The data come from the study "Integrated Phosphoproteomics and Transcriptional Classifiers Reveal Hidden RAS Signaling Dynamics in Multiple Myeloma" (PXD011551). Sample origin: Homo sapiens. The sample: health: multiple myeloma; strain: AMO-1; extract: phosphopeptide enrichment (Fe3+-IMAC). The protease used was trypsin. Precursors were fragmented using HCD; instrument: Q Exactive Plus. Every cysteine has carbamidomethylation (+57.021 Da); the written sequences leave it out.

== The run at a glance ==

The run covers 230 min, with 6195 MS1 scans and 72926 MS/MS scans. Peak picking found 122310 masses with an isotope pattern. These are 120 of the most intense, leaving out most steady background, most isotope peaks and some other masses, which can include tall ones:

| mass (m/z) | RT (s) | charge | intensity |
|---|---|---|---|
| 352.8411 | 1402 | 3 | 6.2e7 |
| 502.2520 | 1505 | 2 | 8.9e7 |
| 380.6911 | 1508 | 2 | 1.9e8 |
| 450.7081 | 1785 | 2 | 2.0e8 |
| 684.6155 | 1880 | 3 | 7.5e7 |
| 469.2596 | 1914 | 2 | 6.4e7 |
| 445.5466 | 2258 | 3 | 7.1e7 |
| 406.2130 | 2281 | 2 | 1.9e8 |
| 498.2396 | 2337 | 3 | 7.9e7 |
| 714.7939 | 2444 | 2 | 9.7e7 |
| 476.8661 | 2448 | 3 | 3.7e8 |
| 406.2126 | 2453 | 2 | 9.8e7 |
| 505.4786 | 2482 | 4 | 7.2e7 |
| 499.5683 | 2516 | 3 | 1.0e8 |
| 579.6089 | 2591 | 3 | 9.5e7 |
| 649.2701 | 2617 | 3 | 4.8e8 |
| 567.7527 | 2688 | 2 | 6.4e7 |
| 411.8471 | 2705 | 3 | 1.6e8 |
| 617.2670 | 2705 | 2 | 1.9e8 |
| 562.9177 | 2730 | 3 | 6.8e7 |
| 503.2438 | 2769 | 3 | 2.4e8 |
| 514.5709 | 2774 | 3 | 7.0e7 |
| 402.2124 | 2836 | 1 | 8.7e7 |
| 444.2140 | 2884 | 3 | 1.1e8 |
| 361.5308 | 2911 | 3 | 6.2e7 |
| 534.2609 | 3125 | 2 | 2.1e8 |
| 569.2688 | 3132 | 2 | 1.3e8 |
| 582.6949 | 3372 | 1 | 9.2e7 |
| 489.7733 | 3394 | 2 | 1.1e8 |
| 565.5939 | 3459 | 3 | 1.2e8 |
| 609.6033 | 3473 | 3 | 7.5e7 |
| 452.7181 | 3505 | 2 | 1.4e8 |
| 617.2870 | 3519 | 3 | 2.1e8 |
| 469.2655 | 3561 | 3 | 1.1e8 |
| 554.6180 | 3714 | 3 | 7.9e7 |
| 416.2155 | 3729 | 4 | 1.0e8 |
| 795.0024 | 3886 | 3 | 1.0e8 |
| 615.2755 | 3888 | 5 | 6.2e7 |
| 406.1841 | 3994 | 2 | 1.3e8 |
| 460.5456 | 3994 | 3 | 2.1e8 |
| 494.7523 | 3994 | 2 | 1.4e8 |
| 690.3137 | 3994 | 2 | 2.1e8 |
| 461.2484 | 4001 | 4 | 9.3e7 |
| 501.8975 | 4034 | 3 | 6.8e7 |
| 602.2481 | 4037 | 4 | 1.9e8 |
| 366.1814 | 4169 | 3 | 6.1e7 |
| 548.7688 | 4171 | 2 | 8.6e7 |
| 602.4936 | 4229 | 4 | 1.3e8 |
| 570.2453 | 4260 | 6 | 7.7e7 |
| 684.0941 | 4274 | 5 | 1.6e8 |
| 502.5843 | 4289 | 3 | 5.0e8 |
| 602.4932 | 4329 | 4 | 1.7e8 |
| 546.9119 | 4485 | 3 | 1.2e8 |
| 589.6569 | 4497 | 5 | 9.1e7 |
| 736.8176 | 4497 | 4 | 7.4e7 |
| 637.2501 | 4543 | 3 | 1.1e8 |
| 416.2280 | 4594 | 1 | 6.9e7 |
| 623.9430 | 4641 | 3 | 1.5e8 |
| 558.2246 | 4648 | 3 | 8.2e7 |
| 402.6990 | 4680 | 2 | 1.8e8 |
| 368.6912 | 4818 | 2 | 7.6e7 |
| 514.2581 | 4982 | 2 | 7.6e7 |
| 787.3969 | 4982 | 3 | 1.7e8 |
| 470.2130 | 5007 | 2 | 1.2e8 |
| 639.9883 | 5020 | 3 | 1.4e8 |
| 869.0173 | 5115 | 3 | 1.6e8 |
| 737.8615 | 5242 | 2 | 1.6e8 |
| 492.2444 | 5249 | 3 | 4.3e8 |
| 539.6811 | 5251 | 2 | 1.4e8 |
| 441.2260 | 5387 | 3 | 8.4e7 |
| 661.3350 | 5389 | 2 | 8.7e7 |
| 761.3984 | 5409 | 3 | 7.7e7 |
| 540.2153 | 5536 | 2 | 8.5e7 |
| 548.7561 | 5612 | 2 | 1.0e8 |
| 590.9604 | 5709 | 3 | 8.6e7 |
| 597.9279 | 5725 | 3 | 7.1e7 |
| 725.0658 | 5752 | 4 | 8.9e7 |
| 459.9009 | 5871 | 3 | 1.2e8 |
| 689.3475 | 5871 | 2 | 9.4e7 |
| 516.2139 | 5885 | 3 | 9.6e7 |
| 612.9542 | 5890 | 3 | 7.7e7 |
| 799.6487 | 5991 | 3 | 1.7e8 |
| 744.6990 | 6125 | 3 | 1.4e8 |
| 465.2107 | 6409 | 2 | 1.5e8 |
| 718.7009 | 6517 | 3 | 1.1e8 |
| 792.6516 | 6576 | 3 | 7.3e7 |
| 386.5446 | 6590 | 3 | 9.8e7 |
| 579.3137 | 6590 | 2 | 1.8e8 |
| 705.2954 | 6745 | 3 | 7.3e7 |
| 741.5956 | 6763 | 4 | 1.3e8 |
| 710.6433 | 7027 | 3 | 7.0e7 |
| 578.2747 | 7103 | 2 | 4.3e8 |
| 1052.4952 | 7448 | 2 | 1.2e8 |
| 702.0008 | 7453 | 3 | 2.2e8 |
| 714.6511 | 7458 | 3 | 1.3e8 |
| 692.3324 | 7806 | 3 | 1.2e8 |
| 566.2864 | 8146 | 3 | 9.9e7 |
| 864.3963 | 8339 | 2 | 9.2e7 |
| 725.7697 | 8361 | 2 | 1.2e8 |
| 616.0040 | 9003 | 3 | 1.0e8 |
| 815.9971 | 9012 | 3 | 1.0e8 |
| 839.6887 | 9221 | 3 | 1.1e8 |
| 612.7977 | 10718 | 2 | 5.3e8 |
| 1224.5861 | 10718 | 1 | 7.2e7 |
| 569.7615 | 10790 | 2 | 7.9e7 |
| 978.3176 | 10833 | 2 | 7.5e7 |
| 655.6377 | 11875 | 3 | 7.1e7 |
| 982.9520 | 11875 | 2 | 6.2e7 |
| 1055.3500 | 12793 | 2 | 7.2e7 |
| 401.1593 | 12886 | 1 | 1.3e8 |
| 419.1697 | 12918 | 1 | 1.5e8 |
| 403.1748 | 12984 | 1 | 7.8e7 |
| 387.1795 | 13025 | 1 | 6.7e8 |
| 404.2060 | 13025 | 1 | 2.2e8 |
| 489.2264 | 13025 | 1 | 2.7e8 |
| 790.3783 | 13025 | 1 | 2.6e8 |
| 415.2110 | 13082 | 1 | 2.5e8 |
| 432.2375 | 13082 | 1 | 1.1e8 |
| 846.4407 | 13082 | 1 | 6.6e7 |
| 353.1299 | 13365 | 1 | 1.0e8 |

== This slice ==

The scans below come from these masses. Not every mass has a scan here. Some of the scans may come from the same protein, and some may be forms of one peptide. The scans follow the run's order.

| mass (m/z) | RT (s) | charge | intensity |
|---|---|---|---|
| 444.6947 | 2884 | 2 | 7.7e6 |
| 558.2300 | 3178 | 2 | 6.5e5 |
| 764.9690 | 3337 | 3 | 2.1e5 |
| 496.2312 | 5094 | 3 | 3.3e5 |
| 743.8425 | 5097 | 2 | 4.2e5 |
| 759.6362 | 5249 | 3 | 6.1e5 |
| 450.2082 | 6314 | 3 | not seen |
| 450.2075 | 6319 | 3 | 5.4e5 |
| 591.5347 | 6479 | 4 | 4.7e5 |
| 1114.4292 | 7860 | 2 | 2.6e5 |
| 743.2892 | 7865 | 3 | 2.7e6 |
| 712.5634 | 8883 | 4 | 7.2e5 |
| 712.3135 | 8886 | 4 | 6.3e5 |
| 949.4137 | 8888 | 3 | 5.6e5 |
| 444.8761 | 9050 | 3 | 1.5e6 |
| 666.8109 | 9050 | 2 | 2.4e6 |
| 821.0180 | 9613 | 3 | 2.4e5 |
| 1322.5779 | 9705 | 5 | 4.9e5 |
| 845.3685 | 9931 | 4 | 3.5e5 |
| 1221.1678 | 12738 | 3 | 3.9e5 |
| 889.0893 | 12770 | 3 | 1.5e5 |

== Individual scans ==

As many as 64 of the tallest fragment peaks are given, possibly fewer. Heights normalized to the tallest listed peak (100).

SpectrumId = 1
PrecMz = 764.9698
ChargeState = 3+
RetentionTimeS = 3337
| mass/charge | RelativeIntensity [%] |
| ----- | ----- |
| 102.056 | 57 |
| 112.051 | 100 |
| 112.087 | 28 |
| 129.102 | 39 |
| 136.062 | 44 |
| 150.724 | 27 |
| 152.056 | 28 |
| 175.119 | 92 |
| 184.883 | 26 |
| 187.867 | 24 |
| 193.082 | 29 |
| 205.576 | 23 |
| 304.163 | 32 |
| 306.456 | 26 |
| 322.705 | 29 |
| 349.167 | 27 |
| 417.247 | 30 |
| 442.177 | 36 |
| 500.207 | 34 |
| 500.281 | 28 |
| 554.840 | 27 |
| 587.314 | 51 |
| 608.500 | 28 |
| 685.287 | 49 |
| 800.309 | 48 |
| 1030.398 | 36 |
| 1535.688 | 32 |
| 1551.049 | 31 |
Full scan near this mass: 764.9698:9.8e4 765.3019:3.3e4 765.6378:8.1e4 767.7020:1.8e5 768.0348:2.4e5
Best candidate: STSHSGQDTEEAGSSM(ox)ST(ph)LER 65%; or STSHSGQDTEEAGSSM(ox)S(ph)TLER 10%; or STSHSGQDTEEAGSS(ph)M(ox)STLER 5%; or STSHSGQDTEEAGS(ph)SM(ox)STLER 5%
The doubt is over which residue is modified.
Protein: Netrin receptor DCC (DCC, P43146)
Fragment assignments (best match):
- y1, 175.119
- y2, 304.163
- y3, 417.247
- b5, 500.207
- b7, 685.287
- b8, 800.309
- b10, 1030.398
- y4-H3PO4, 500.281
- y5-H3PO4, 587.314
- b9-H2O^2+, 442.177
- imm(E), 102.056
- imm(R-NH3), 112.087

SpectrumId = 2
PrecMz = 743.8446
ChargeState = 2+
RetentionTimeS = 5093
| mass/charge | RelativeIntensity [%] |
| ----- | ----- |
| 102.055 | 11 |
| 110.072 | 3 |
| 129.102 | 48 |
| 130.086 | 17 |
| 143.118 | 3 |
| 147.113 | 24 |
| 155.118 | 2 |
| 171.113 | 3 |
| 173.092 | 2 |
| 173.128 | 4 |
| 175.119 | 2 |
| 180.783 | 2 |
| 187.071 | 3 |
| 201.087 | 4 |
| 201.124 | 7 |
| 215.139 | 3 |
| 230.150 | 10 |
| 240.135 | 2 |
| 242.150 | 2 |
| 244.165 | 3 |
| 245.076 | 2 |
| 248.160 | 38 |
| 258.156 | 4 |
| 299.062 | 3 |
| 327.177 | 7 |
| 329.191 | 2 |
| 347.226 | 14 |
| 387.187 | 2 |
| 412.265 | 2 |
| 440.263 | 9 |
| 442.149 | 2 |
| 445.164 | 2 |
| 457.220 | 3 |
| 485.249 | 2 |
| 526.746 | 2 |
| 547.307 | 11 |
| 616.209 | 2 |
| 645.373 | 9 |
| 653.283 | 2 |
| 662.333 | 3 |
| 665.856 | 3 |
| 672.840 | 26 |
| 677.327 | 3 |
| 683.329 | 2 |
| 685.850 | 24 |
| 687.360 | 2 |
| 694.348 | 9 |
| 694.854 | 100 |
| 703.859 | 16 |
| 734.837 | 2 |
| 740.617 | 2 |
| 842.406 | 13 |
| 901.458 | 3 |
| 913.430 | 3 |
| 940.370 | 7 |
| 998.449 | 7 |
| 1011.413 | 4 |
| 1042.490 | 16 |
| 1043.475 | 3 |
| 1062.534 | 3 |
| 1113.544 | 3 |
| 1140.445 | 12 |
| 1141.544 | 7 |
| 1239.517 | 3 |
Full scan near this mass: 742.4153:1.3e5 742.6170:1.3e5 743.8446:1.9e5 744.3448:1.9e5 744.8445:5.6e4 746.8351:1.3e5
Best candidate: RTS(ph)LSAEDAEVTK 95%
Protein: Chromodomain-helicase-DNA-binding protein 7 (CHD7, Q9P2D1)
Fragment assignments:
- y1, 147.113
- y2, 248.160
- y3, 347.226
- y5, 547.307
- y6, 662.333
- y10, 1062.534
- b2, 258.156
- b8, 940.370
- b9, 1011.413
- b10, 1140.445
- b11, 1239.517
- y1-H2O, 129.102
- y1-NH3, 130.086
- y2-H2O, 230.150
- y7-H2O^2+, 387.187
- b3-H3PO4, 327.177
- b4-H3PO4, 440.263
- b8-H3PO4, 842.406
- b9-H3PO4, 913.430
- b9-H3PO4^2+, 457.220
- b10-H3PO4, 1042.490
- b11-H3PO4, 1141.544
- parent-H3PO4^2+, 694.854
- parent-H2O^2+, 734.837
- int(AE-CO), 173.092
- int(LS-CO), 173.128
- int(DA), 187.071
- int(AE), 201.087
- int(LS), 201.124
- int(ED), 245.076
- imm(E), 102.055

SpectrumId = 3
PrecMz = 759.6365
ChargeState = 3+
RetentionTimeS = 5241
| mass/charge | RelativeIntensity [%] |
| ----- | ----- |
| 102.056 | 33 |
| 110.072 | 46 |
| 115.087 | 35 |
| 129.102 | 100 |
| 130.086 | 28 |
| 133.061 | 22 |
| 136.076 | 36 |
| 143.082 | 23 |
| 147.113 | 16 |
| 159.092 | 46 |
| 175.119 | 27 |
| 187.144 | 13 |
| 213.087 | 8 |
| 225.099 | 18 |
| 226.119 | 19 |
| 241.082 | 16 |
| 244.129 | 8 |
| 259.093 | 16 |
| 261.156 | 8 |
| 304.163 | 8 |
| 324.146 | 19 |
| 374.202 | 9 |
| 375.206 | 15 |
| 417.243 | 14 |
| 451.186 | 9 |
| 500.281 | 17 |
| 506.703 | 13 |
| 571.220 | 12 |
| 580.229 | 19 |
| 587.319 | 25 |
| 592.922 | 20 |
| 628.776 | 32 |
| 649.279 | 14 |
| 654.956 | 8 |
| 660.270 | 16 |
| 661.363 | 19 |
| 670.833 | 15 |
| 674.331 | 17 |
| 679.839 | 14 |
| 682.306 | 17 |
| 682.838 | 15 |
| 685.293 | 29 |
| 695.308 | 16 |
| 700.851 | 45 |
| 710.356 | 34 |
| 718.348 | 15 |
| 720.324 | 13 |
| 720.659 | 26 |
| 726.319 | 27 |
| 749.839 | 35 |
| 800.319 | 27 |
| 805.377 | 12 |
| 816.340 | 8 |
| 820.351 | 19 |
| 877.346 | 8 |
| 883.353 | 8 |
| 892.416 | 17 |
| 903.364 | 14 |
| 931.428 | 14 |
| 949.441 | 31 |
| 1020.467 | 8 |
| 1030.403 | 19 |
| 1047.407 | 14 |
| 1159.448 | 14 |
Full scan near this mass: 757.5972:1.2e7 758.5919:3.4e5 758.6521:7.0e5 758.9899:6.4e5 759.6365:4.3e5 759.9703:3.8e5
Best candidate: STSHSGQDTEEAGSSMST(ph)LER 85%; or STSHSGQDTEEAGSSMS(ph)TLER 10%
The doubt is over which residue is modified.
Protein: Netrin receptor DCC (DCC, P43146)
Fragment assignments (best match):
- y1, 175.119
- y2, 304.163
- y3, 417.243
- y6, 816.340
- y7, 903.364
- y9, 1047.407
- b7, 685.293
- b8, 800.319
- b9^2+, 451.186
- b10, 1030.403
- b11, 1159.448
- b11^2+, 580.229
- y4-H3PO4, 500.281
- y5-H3PO4, 587.319
- y6-H3PO4, 718.348
- y7-H3PO4, 805.377
- y8-H3PO4, 892.416
- y9-H3PO4, 949.441
- y10-H3PO4, 1020.467
- b9-H2O, 883.353
- b10-H2O^2+, 506.703
- b11-H2O^2+, 571.220
- imm(E), 102.056
- imm(H), 110.072

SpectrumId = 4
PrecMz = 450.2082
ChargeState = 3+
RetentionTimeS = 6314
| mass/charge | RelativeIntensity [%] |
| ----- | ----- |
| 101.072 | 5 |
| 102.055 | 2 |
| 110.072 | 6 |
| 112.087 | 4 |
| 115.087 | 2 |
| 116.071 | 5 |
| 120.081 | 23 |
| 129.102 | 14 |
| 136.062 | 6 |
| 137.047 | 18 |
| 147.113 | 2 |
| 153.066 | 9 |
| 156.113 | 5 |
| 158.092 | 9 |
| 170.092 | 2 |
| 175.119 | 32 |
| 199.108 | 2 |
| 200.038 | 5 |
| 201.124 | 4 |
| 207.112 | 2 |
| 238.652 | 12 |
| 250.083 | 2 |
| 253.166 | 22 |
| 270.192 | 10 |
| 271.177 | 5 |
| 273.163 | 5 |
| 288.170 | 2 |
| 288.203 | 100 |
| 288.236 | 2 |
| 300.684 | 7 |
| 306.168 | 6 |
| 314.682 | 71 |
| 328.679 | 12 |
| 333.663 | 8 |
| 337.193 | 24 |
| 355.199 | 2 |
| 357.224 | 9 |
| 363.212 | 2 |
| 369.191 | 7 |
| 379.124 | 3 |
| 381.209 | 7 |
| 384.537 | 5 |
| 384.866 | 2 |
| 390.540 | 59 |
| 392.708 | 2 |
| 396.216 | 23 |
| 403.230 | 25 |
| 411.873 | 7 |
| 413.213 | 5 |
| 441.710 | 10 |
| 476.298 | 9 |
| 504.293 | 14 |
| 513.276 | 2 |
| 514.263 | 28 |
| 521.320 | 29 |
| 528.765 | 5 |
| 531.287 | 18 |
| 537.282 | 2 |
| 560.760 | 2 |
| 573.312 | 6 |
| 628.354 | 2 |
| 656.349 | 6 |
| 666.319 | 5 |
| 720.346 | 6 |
Best candidate: LRSFS(ph)M(ox)QDLR 98%
Protein: Receptor expression-enhancing protein 4 (REEP4, Q9H6H4)
Fragment assignments:
- y1, 175.119
- y2, 288.203
- y3, 403.230
- y4, 531.287
- b2, 270.192
- b3, 357.224
- b4, 504.293
- y1-NH3, 158.092
- y2-NH3, 271.177
- y4-H2O, 513.276
- y4-NH3, 514.263
- b2-NH3, 253.166
- b5-H3PO4, 573.312
- b6-H3PO4, 720.346
- a4, 476.298
- imm(Q), 101.072
- imm(R-NH3), 112.087
- imm(F), 120.081

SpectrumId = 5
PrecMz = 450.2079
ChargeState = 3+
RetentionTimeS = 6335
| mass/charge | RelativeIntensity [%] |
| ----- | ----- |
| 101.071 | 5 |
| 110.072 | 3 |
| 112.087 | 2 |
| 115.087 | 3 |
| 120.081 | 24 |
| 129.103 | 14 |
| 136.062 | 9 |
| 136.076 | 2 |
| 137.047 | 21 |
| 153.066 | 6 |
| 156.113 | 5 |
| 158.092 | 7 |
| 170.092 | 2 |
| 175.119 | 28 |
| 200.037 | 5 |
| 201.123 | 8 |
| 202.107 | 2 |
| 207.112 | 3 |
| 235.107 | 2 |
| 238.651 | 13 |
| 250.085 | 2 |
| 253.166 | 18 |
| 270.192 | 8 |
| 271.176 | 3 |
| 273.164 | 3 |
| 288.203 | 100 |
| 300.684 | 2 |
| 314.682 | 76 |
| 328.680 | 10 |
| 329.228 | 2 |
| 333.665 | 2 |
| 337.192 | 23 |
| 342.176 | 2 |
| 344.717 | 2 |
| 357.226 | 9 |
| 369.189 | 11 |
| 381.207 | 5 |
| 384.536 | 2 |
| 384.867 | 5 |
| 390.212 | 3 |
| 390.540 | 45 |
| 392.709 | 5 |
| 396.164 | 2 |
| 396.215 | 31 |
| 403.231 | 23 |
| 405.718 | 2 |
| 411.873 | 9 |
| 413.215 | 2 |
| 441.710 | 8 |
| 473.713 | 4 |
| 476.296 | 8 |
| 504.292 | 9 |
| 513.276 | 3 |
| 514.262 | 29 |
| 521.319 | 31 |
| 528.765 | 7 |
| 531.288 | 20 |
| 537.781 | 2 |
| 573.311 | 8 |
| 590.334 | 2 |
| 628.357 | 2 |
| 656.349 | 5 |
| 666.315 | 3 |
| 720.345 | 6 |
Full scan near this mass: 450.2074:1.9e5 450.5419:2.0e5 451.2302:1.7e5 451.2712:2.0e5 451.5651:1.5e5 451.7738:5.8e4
Same precursor as scan 4 and at about the same time. The peaks in common include that scan's b2, b3, b4, y1, y2, y3 and y4.
Best candidate: LRSFS(ph)M(ox)QDLR 98%
Protein: Receptor expression-enhancing protein 4 (REEP4, Q9H6H4)
Fragment assignments:
- y1, 175.119
- y2, 288.203
- y3, 403.231
- y4, 531.288
- b2, 270.192
- b3, 357.226
- b4, 504.292
- y1-NH3, 158.092
- y2-NH3, 271.176
- y4-H2O, 513.276
- y4-NH3, 514.262
- b2-NH3, 253.166
- b5-H3PO4, 573.311
- b6-H3PO4, 720.345
- a3, 329.228
- a4, 476.296
- int(SF-CO), 207.112
- int(SF), 235.107
- imm(Q), 101.071
- imm(R-NH3), 112.087
- imm(F), 120.081

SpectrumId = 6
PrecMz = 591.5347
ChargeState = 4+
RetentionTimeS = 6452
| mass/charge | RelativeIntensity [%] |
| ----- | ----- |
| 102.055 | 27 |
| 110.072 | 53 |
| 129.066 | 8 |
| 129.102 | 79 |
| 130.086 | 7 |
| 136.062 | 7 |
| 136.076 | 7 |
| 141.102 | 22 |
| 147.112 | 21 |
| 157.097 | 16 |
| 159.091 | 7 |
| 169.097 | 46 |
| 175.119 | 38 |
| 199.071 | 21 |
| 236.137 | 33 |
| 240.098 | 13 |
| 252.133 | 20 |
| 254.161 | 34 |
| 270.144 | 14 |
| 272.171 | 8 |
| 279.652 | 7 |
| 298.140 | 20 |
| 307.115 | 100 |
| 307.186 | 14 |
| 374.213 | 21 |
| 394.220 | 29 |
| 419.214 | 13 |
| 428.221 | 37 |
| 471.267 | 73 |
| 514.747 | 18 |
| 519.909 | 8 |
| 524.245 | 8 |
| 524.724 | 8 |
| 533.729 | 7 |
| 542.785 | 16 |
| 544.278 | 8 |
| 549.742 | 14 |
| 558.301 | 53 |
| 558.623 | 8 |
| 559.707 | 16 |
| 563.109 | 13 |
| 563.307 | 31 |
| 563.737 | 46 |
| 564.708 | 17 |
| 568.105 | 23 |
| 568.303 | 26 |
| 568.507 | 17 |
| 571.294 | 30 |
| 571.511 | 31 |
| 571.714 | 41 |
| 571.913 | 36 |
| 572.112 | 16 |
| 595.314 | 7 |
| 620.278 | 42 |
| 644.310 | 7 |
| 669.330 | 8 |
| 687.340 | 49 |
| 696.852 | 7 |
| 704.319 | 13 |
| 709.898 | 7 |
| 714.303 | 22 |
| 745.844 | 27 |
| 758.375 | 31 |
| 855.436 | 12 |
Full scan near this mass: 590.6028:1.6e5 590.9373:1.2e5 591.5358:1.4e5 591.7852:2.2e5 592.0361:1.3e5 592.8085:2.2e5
Best candidate: RPAS(ph)PSSPEHLPATPAESPAQR 55%; or RPASPSS(ph)PEHLPATPAESPAQR 35%; or RPASPS(ph)SPEHLPATPAESPAQR 10%
The doubt is over which residue is modified.
Protein: Sin3 histone deacetylase corepressor complex component SDS3 (SUDS3, Q9H7L9)
Fragment assignments (best match):
- y1, 175.119
- y3, 374.213
- y4, 471.267
- y4^2+, 236.137
- y5, 558.301
- y5^2+, 279.652
- y6, 687.340
- y7, 758.375
- y8, 855.436
- y8^2+, 428.221
- b2, 254.161
- b10^2+, 563.737
- b11^2+, 620.278
- b13^2+, 704.319
- y6-H2O, 669.330
- y8-H2O^2+, 419.214
- b3-H2O, 307.186
- b4-H3PO4, 394.220
- b10-H3PO4^2+, 514.747
- b11-H3PO4^2+, 571.294
- b14-H2O^2+, 745.844
- int(PA-CO), 141.102
- int(PA), 169.097
- int(PAT-H2O), 252.133
- int(PAT), 270.144
- int(PAE), 298.140
- imm(E), 102.055
- imm(H), 110.072

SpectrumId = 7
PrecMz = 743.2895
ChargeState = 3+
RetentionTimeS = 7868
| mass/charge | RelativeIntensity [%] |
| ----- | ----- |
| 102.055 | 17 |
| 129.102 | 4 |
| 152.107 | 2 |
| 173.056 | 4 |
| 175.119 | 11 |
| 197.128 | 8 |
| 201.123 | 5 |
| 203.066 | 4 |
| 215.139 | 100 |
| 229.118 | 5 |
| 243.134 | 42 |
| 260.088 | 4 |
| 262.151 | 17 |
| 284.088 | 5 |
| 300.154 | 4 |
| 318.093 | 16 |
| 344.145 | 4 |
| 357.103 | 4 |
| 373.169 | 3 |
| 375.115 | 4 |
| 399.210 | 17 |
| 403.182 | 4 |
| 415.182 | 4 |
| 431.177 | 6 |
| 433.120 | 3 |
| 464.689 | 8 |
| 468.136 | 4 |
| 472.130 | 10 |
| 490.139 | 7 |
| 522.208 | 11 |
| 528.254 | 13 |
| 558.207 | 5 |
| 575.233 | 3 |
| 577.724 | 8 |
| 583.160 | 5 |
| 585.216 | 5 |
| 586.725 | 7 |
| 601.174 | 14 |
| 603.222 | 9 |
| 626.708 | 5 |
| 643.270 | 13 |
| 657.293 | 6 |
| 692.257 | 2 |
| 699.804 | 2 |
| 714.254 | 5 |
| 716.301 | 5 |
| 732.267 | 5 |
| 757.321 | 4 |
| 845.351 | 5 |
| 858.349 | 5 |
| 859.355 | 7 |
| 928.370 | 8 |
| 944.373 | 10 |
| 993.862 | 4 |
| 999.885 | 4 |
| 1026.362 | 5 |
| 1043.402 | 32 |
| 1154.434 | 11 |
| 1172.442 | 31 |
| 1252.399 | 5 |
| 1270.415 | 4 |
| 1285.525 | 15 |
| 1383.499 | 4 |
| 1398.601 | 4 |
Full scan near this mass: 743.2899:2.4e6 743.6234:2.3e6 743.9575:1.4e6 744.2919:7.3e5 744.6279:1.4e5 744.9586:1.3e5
Best candidate: LEGDSDDLLEDS(ph)DSEEHSR 95%
Protein: Dual E2 ubiquitin-conjugating enzyme/E3 ubiquitin-protein ligase BIRC6 (BIRC6, Q9NR09)
Fragment assignments:
- y1, 175.119
- y2, 262.151
- y3, 399.210
- y4, 528.254
- y5, 657.293
- y7, 859.355
- y8, 1026.362
- y10, 1270.415
- y11, 1383.499
- y11^2+, 692.257
- b2, 243.134
- b3, 300.154
- b4, 415.182
- b7, 732.267
- b8, 845.351
- y8-H3PO4, 928.370
- y8-H3PO4^2+, 464.689
- y9-H3PO4, 1043.402
- y9-H3PO4^2+, 522.208
- y10-H3PO4, 1172.442
- y10-H2O, 1252.399
- y10-H3PO4^2+, 586.725
- y10-H2O^2+, 626.708
- y11-H3PO4, 1285.525
- y11-H3PO4^2+, 643.270
- y12-H3PO4, 1398.601
- y12-H3PO4^2+, 699.804
- y13-H3PO4^2+, 757.321
- y15-H3PO4^2+, 858.349
- y17-H3PO4^2+, 944.373
- b7-H2O, 714.254
- a2, 215.139
- int(GD), 173.056
- int(DL-CO), 201.123
- int(DS), 203.066
- int(DL), 229.118
- int(GDS), 260.088
- int(DSD), 318.093
- int(DDL), 344.145
- int(GDSD), 375.115
- int(SDDL), 431.177
- int(DSDD), 433.120
- imm(E), 102.055

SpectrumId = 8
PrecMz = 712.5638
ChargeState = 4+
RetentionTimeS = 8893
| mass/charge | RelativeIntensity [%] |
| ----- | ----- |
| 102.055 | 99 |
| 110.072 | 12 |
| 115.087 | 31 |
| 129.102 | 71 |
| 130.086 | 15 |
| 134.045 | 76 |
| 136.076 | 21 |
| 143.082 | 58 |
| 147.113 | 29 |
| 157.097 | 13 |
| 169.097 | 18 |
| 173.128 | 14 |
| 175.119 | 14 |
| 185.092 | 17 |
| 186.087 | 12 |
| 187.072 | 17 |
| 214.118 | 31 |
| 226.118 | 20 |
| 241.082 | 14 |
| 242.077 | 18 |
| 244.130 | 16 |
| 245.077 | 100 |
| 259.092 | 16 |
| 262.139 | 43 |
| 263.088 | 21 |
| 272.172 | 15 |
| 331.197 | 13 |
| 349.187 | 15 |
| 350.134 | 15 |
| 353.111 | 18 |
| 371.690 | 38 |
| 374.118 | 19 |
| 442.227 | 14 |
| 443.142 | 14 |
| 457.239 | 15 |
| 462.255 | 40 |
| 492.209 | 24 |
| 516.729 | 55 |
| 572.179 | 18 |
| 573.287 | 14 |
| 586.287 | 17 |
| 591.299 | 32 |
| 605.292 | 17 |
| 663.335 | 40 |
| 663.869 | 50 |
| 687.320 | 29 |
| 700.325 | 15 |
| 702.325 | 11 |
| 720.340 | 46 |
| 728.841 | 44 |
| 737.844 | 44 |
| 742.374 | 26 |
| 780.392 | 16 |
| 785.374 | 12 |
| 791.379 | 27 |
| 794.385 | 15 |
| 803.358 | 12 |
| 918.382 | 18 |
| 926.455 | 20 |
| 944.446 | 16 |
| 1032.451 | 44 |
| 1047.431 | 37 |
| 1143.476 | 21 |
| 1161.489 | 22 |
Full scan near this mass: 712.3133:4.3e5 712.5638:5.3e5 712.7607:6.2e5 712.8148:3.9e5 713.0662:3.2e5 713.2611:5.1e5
Best candidate: AADKAEGGPFKDGETLEGS(ph)DAEESLDK as its M+1 isotope 99%
Protein: Chromodomain-helicase-DNA-binding protein 7 (CHD7, Q9P2D1)
Fragment assignments:
- y1, 147.113
- y2, 262.139
- y4, 462.255
- y5, 591.299
- y6, 720.340
- y7, 791.379
- b2, 143.082
- b5, 457.239
- b6, 586.287
- b8, 700.325
- b10, 944.446
- b14^2+, 687.320
- b15^2+, 737.844
- b16^2+, 794.385
- y1-H2O, 129.102
- y1-NH3, 130.086
- y2-H2O, 244.130
- y5-H2O, 573.287
- y6-H2O, 702.325
- y10-H3PO4, 1032.451
- y10-H3PO4^2+, 516.729
- y11-H3PO4, 1161.489
- b4-NH3^2+, 185.092
- b15-H2O^2+, 728.841
- b16-H2O^2+, 785.374
- a2, 115.087
- int(AD), 187.072
- int(EE-H2O), 241.082
- int(EE), 259.092
- imm(E), 102.055

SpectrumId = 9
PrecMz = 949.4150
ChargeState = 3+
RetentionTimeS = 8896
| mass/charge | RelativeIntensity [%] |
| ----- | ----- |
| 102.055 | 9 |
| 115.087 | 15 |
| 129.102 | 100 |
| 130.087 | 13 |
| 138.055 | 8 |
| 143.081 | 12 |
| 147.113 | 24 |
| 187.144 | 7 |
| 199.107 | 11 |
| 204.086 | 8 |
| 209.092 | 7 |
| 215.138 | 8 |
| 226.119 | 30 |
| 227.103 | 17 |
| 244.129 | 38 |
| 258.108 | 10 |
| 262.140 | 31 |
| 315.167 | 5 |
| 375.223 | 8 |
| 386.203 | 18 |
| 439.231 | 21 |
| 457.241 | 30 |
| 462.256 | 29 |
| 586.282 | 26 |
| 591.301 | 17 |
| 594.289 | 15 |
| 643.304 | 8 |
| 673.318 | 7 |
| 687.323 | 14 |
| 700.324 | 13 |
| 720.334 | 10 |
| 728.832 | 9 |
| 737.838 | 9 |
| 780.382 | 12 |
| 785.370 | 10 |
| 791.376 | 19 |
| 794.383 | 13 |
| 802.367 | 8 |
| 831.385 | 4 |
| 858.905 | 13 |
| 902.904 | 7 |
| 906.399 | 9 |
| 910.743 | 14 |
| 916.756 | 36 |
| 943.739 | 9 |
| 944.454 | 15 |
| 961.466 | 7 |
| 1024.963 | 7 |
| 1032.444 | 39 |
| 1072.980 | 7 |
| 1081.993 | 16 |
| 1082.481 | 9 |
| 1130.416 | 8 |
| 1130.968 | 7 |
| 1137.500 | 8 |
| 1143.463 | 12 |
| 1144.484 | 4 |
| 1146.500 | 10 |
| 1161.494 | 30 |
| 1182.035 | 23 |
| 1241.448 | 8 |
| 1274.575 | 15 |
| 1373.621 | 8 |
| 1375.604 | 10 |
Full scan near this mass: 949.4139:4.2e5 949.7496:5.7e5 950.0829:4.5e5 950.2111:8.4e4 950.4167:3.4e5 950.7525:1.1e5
Best candidate: AADKAEGGPFKDGETLEGS(ph)DAEESLDK 99%
Protein: Chromodomain-helicase-DNA-binding protein 7 (CHD7, Q9P2D1)
Fragment assignments:
- y1, 147.113
- y2, 262.140
- y3, 375.223
- y4, 462.256
- y5, 591.301
- y6, 720.334
- y7, 791.376
- y8, 906.399
- y10, 1130.416
- y21^2+, 1130.968
- b2, 143.081
- b3, 258.108
- b4, 386.203
- b5, 457.241
- b6, 586.282
- b7, 643.304
- b8, 700.324
- b10, 944.454
- b12^2+, 594.289
- b14, 1373.621
- b14^2+, 687.323
- b15^2+, 737.838
- b16^2+, 794.383
- b17^2+, 858.905
- y1-H2O, 129.102
- y1-NH3, 130.087
- y2-H2O, 244.129
- y10-H3PO4, 1032.444
- y11-H3PO4, 1161.494
- y11-H2O, 1241.448
- y12-H3PO4, 1274.575
- y13-H3PO4, 1375.604
- y17-H3PO4^2+, 902.904
- y19-H3PO4^2+, 1024.963
- y21-H3PO4^2+, 1081.993
- y22-H3PO4^2+, 1146.500
- y23-H3PO4^2+, 1182.035
- b5-H2O, 439.231
- b15-H2O^2+, 728.832
- b16-H2O^2+, 785.370
- a2, 115.087
- parent-H3PO4^3+, 916.756
- parent-NH3^3+, 943.739
- int(TL-CO), 187.144
- int(TL), 215.138
- int(ADK), 315.167
- imm(E), 102.055

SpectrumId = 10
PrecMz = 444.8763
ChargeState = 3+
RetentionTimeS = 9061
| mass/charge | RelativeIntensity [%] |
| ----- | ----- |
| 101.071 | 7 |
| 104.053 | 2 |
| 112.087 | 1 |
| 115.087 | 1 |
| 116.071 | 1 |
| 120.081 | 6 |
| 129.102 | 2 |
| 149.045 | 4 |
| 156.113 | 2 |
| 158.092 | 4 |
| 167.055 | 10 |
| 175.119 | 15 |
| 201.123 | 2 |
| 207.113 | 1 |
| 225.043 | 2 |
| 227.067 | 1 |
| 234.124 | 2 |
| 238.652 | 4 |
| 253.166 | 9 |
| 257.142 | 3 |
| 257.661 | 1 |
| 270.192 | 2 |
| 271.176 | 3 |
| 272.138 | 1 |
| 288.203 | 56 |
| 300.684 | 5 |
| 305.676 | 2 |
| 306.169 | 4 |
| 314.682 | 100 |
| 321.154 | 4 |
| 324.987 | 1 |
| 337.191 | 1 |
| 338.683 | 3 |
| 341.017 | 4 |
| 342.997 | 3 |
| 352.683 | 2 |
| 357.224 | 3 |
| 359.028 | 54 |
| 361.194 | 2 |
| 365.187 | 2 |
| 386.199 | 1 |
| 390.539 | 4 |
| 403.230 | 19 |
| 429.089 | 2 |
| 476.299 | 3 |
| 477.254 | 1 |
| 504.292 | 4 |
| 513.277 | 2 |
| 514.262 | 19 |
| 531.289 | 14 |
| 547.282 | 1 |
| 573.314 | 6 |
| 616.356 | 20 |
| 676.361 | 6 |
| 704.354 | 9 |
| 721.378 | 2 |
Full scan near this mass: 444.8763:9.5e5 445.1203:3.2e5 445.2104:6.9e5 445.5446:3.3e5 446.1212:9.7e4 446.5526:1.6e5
Compared with scan 5, this peptide measures about 15.99 Da lighter. The peaks in common include that scan's b2, b3, b4, y1, y2, y3 and y4.
Best candidate: LRSFS(ph)MQDLR 99%
Protein: Receptor expression-enhancing protein 4 (REEP4, Q9H6H4)
Fragment assignments:
- y1, 175.119
- y2, 288.203
- y3, 403.230
- y4, 531.289
- b2, 270.192
- b3, 357.224
- b4, 504.292
- y1-NH3, 158.092
- y2-NH3, 271.176
- y3-NH3, 386.199
- y4-H2O, 513.277
- y4-NH3, 514.262
- y4-H2O^2+, 257.142
- b2-NH3, 253.166
- b5-H3PO4, 573.314
- b6-H3PO4, 704.354
- b6-H3PO4^2+, 352.683
- a4, 476.299
- imm(Q), 101.071
- imm(M), 104.053
- imm(R-NH3), 112.087
- imm(F), 120.081

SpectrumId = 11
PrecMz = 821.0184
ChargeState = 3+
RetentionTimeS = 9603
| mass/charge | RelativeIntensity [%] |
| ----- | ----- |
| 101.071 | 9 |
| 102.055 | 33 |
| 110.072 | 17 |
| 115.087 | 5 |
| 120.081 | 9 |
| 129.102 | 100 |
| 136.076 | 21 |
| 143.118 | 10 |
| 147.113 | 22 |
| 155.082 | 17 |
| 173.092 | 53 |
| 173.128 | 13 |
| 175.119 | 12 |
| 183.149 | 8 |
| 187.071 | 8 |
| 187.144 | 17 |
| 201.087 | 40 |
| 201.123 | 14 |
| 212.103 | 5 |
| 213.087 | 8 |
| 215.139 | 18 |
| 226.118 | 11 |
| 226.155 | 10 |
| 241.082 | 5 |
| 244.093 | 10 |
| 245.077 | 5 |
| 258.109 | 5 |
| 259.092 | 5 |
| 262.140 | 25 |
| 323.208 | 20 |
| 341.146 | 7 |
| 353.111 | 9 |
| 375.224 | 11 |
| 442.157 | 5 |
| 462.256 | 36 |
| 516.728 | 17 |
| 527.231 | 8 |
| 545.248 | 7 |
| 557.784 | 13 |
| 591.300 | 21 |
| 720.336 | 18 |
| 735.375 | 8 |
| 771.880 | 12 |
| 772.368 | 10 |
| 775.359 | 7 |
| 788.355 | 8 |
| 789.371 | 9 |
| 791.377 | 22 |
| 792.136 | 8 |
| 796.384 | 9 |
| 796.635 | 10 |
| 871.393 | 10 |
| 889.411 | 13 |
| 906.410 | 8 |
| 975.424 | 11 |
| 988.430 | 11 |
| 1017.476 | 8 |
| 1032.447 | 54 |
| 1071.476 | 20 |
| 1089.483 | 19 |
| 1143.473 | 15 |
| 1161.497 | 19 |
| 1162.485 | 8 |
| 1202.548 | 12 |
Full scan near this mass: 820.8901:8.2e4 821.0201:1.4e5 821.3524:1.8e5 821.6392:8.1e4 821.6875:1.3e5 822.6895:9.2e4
Against scan 9, the neutral mass is about 385.19 Da lighter. The peaks in common include scan 9's y1, y2, y3, y4, y5, y6, y7 and y8. Moved by the same mass, divided by the ion's charge: scan 9's b6 to 201.087 (b2 here), b7 to 258.109 (b3 here), b14 to 988.430 (b10 here), b15^2+ to 545.248 (b11^2+ here).
Best candidate: AEGGPFKDGETLEGS(ph)DAEESLDK 99%
Protein: Chromodomain-helicase-DNA-binding protein 7 (CHD7, Q9P2D1)
Fragment assignments:
- y1, 147.113
- y2, 262.140
- y3, 375.224
- y4, 462.256
- y5, 591.300
- y6, 720.336
- y7, 791.377
- y8, 906.410
- b2, 201.087
- b3, 258.109
- b10, 988.430
- b11, 1089.483
- b11^2+, 545.248
- y1-H2O, 129.102
- y9-H3PO4, 975.424
- y10-H3PO4, 1032.447
- y10-H3PO4^2+, 516.728
- y11-H3PO4, 1161.497
- b11-H2O, 1071.476
- a2, 173.092
- parent-H3PO4^3+, 788.355
- int(GP), 155.082
- int(SL-CO), 173.128
- int(EG), 187.071
- int(TL-CO), 187.144
- int(SL), 201.123
- int(GGP), 212.103
- int(TL), 215.139
- int(EE-H2O), 241.082
- int(EGG), 244.093
- int(EE), 259.092
- int(EGGP), 341.146
- imm(E), 102.055
- imm(F), 120.081

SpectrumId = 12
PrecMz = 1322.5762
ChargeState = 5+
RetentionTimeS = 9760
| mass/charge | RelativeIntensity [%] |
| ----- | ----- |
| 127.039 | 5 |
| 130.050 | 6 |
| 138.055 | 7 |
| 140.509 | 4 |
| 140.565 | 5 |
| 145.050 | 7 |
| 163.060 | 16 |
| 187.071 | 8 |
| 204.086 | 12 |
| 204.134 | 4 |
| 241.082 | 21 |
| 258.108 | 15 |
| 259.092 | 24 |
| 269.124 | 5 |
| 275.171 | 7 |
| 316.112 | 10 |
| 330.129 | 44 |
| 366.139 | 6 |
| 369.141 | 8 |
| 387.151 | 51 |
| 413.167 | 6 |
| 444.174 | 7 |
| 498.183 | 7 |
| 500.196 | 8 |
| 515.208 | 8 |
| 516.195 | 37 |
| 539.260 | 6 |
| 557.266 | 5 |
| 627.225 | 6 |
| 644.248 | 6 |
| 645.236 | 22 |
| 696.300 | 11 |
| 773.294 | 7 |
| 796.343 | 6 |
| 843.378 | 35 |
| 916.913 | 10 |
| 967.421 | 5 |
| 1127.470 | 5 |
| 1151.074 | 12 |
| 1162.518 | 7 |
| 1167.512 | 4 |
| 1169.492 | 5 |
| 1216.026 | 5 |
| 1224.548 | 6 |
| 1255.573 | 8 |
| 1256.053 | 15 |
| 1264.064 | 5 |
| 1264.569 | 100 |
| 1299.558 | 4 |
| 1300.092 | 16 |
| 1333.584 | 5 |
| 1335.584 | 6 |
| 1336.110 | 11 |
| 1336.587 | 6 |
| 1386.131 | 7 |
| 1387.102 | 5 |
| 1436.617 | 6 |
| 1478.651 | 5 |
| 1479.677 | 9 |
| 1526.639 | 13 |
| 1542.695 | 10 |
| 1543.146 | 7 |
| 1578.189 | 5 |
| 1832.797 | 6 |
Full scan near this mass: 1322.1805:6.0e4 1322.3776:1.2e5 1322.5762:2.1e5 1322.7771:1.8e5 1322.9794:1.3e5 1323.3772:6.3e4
Best candidate: no confident match

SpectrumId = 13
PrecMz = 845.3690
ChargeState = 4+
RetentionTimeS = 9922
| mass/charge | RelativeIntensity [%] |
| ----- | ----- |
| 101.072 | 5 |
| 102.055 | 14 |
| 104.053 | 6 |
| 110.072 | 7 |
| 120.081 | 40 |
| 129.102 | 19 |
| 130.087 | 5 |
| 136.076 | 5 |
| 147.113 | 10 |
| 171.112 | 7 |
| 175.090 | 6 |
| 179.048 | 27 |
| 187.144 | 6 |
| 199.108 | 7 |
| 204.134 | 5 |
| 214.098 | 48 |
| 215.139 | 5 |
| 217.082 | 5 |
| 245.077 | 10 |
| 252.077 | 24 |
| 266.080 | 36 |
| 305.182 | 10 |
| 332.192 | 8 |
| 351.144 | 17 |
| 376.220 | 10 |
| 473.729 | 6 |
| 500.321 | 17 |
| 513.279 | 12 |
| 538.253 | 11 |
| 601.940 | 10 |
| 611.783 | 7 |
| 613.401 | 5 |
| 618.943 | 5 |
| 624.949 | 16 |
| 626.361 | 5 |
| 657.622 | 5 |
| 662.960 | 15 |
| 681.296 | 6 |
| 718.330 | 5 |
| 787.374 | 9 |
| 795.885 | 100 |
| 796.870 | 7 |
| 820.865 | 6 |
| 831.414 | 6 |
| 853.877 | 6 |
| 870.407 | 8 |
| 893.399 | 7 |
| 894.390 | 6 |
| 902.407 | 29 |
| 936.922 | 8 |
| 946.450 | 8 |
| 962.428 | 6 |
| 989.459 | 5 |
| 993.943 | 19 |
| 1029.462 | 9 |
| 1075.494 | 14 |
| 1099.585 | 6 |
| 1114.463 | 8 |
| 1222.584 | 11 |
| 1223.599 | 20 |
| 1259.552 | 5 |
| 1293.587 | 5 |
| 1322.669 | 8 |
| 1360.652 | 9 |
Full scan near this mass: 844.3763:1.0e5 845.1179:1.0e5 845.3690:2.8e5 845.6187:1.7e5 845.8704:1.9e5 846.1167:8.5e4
Best candidate: TPFKDEIDEFANS(ph)PSEDKEESM(ox)EIHATGK as its M+1 isotope 98%
Protein: Chromodomain-helicase-DNA-binding protein 7 (CHD7, Q9P2D1)
Fragment assignments:
- y1, 147.113
- y2, 204.134
- y3, 305.182
- y4, 376.220
- y5, 513.279
- y6, 626.361
- y9, 989.459
- y15^2+, 853.877
- y16^2+, 902.407
- y16^3+, 601.940
- b2, 199.108
- b6, 718.330
- b7, 831.414
- b8, 946.450
- b8^2+, 473.729
- b9, 1075.494
- b9^2+, 538.253
- b10^2+, 611.783
- b11, 1293.587
- y1-H2O, 129.102
- y1-NH3, 130.087
- y16-CH4SO^2+, 870.407
- y16-H2O^2+, 893.399
- y17-H3PO4^2+, 936.922
- y18-H3PO4^2+, 993.943
- y19-H3PO4^2+, 1029.462
- a2, 171.112
- imm(E), 102.055
- imm(M), 104.053
- imm(H), 110.072
- imm(F), 120.081

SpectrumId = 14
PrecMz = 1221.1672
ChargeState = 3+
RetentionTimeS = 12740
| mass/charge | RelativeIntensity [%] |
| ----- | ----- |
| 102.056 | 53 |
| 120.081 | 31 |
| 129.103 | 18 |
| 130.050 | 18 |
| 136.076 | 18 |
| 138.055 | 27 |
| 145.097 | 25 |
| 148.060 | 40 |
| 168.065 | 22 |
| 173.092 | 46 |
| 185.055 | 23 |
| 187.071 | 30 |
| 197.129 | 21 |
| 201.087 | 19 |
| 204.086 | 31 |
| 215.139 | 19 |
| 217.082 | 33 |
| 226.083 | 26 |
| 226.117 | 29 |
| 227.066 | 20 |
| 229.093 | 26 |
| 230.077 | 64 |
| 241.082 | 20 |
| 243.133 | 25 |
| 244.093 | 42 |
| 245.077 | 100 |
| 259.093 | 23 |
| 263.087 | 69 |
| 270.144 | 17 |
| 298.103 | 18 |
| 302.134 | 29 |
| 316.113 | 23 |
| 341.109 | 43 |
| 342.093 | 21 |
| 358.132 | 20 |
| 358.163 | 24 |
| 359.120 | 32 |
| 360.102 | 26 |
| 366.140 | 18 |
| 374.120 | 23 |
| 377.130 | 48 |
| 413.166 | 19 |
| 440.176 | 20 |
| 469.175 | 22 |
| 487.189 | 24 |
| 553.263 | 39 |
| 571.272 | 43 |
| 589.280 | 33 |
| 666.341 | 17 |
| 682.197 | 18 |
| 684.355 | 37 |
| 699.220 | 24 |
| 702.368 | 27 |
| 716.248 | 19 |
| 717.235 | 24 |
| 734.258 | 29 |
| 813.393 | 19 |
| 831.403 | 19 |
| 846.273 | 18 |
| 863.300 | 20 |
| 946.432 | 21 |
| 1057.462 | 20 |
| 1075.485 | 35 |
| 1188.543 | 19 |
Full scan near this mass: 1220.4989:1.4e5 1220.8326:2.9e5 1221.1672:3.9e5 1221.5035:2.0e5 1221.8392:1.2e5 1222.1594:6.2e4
Best candidate: TAESSLLEDEIAQGEELDS(ph)LDGGDEIENNENDE as its M+2 isotope 90%
Protein: Chromodomain-helicase-DNA-binding protein 7 (CHD7, Q9P2D1)
Fragment assignments:
- y1, 148.060
- y2, 263.087
- y3, 377.130
- y6, 734.258
- y7, 863.300
- b2, 173.092
- b3, 302.134
- b6, 589.280
- b7, 702.368
- b8, 831.403
- b9, 946.432
- b10, 1075.485
- b11, 1188.543
- y1-H2O, 130.050
- y2-H2O, 245.077
- y3-H2O, 359.120
- y3-NH3, 360.102
- y6-H2O, 716.248
- y6-NH3, 717.235
- y7-NH3, 846.273
- b6-H2O, 571.272
- b7-H2O, 684.355
- b8-H2O, 813.393
- b10-H2O, 1057.462
- a2, 145.097
- int(GE), 187.071
- int(AE), 201.087
- int(LE-CO), 215.139
- int(ES), 217.082
- int(EN-H2O), 226.083
- int(NN), 229.093
- int(ND), 230.077
- int(EE-H2O), 241.082
- int(LE), 243.133
- int(EN), 244.093
- int(EE), 259.093
- int(GEE-H2O), 298.103
- int(GEE), 316.113
- int(ENN), 358.132
- int(LED), 358.163
- int(EDE), 374.120
- imm(E), 102.056

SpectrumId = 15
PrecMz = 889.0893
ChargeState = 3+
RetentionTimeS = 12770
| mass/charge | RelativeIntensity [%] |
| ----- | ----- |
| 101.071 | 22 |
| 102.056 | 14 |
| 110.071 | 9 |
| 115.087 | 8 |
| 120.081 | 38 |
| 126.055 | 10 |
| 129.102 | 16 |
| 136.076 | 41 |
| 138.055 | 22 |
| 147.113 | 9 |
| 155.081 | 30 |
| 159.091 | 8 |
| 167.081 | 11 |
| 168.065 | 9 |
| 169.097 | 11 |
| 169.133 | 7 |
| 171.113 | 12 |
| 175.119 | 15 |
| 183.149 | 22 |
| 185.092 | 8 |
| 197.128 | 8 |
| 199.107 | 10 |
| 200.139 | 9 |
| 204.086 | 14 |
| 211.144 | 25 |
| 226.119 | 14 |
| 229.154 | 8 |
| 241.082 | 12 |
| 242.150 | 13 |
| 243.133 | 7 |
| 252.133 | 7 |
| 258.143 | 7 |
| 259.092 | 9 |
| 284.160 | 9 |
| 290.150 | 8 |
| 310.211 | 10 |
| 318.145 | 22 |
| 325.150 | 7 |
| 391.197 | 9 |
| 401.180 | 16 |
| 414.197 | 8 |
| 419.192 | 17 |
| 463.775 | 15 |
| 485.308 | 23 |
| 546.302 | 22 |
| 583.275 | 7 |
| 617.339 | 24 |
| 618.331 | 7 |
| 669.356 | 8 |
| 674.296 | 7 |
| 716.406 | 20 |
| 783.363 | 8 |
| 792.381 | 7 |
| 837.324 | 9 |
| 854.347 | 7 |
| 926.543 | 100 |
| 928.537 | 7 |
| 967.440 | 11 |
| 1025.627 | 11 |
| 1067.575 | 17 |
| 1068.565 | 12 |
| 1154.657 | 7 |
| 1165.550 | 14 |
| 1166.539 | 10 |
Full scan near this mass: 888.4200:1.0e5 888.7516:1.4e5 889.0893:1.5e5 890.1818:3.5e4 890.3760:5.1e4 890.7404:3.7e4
Best candidate: QMFDFQGLIPGYTPTTVDS(ph)PLQK as its M+2 isotope 80%
Protein: Chromodomain-helicase-DNA-binding protein 7 (CHD7, Q9P2D1), if the peptide is right
Fragment assignments:
- y1, 147.113
- y4, 485.308
- y10, 1165.550
- y10^2+, 583.275
- y14^2+, 792.381
- b7, 854.347
- b8, 967.440
- y1-H2O, 129.102
- y2-NH3, 258.143
- y5-NH3^2+, 318.145
- y6-H3PO4, 669.356
- y10-H3PO4, 1067.575
- y14-H2O^2+, 783.363
- b7-NH3, 837.324
- a1, 101.071
- int(PGYT), 419.192
- imm(F), 120.081
- imm(Y), 136.076

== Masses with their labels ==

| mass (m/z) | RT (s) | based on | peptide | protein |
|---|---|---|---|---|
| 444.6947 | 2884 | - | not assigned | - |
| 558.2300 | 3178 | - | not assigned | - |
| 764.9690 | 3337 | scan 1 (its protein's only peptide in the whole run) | STSHSGQDTEEAGSSM(ox)ST(ph)LER (site uncertain) | DCC (rests on one peptide) |
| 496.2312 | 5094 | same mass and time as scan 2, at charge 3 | RTS(ph)LSAEDAEVTK | CHD7 |
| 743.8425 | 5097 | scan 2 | RTS(ph)LSAEDAEVTK | CHD7 |
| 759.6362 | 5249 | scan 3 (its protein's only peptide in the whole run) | STSHSGQDTEEAGSSMST(ph)LER (site uncertain) | DCC (rests on one peptide) |
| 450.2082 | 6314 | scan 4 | LRSFS(ph)M(ox)QDLR | REEP4 |
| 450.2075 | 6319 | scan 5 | LRSFS(ph)M(ox)QDLR | REEP4 |
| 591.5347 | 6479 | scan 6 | RPAS(ph)PSSPEHLPATPAESPAQR (site uncertain) | SUDS3 |
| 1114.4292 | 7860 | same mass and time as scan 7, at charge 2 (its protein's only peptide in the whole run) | LEGDSDDLLEDS(ph)DSEEHSR | BIRC6 (rests on one peptide) |
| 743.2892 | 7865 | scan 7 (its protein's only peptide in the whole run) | LEGDSDDLLEDS(ph)DSEEHSR | BIRC6 (rests on one peptide) |
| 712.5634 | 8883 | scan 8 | AADKAEGGPFKDGETLEGS(ph)DAEESLDK as its M+1 isotope | CHD7 |
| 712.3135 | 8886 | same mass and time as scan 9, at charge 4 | AADKAEGGPFKDGETLEGS(ph)DAEESLDK | CHD7 |
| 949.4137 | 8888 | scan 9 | AADKAEGGPFKDGETLEGS(ph)DAEESLDK | CHD7 |
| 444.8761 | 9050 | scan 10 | LRSFS(ph)MQDLR | REEP4 |
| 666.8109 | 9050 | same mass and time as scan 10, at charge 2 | LRSFS(ph)MQDLR | REEP4 |
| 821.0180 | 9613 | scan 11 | AEGGPFKDGETLEGS(ph)DAEESLDK | CHD7 |
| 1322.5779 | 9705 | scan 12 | not assigned | - |
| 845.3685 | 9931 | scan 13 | TPFKDEIDEFANS(ph)PSEDKEESM(ox)EIHATGK as its M+1 isotope | CHD7 |
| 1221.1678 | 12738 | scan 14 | TAESSLLEDEIAQGEELDS(ph)LDGGDEIENNENDE as its M+2 isotope | CHD7 |
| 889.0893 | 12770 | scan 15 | QMFDFQGLIPGYTPTTVDS(ph)PLQK as its M+2 isotope (uncertain) | CHD7, if the peptide is right |

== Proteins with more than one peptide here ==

- Scans 2, 8, 9, 11, 13 and 14: 5 peptides of Chromodomain-helicase-DNA-binding protein 7 (CHD7, Q9P2D1). These scans cover residues 1862-1890, 2531-2543 and 2938-2997 of its 2997 residues. Scan 15 may belong here too.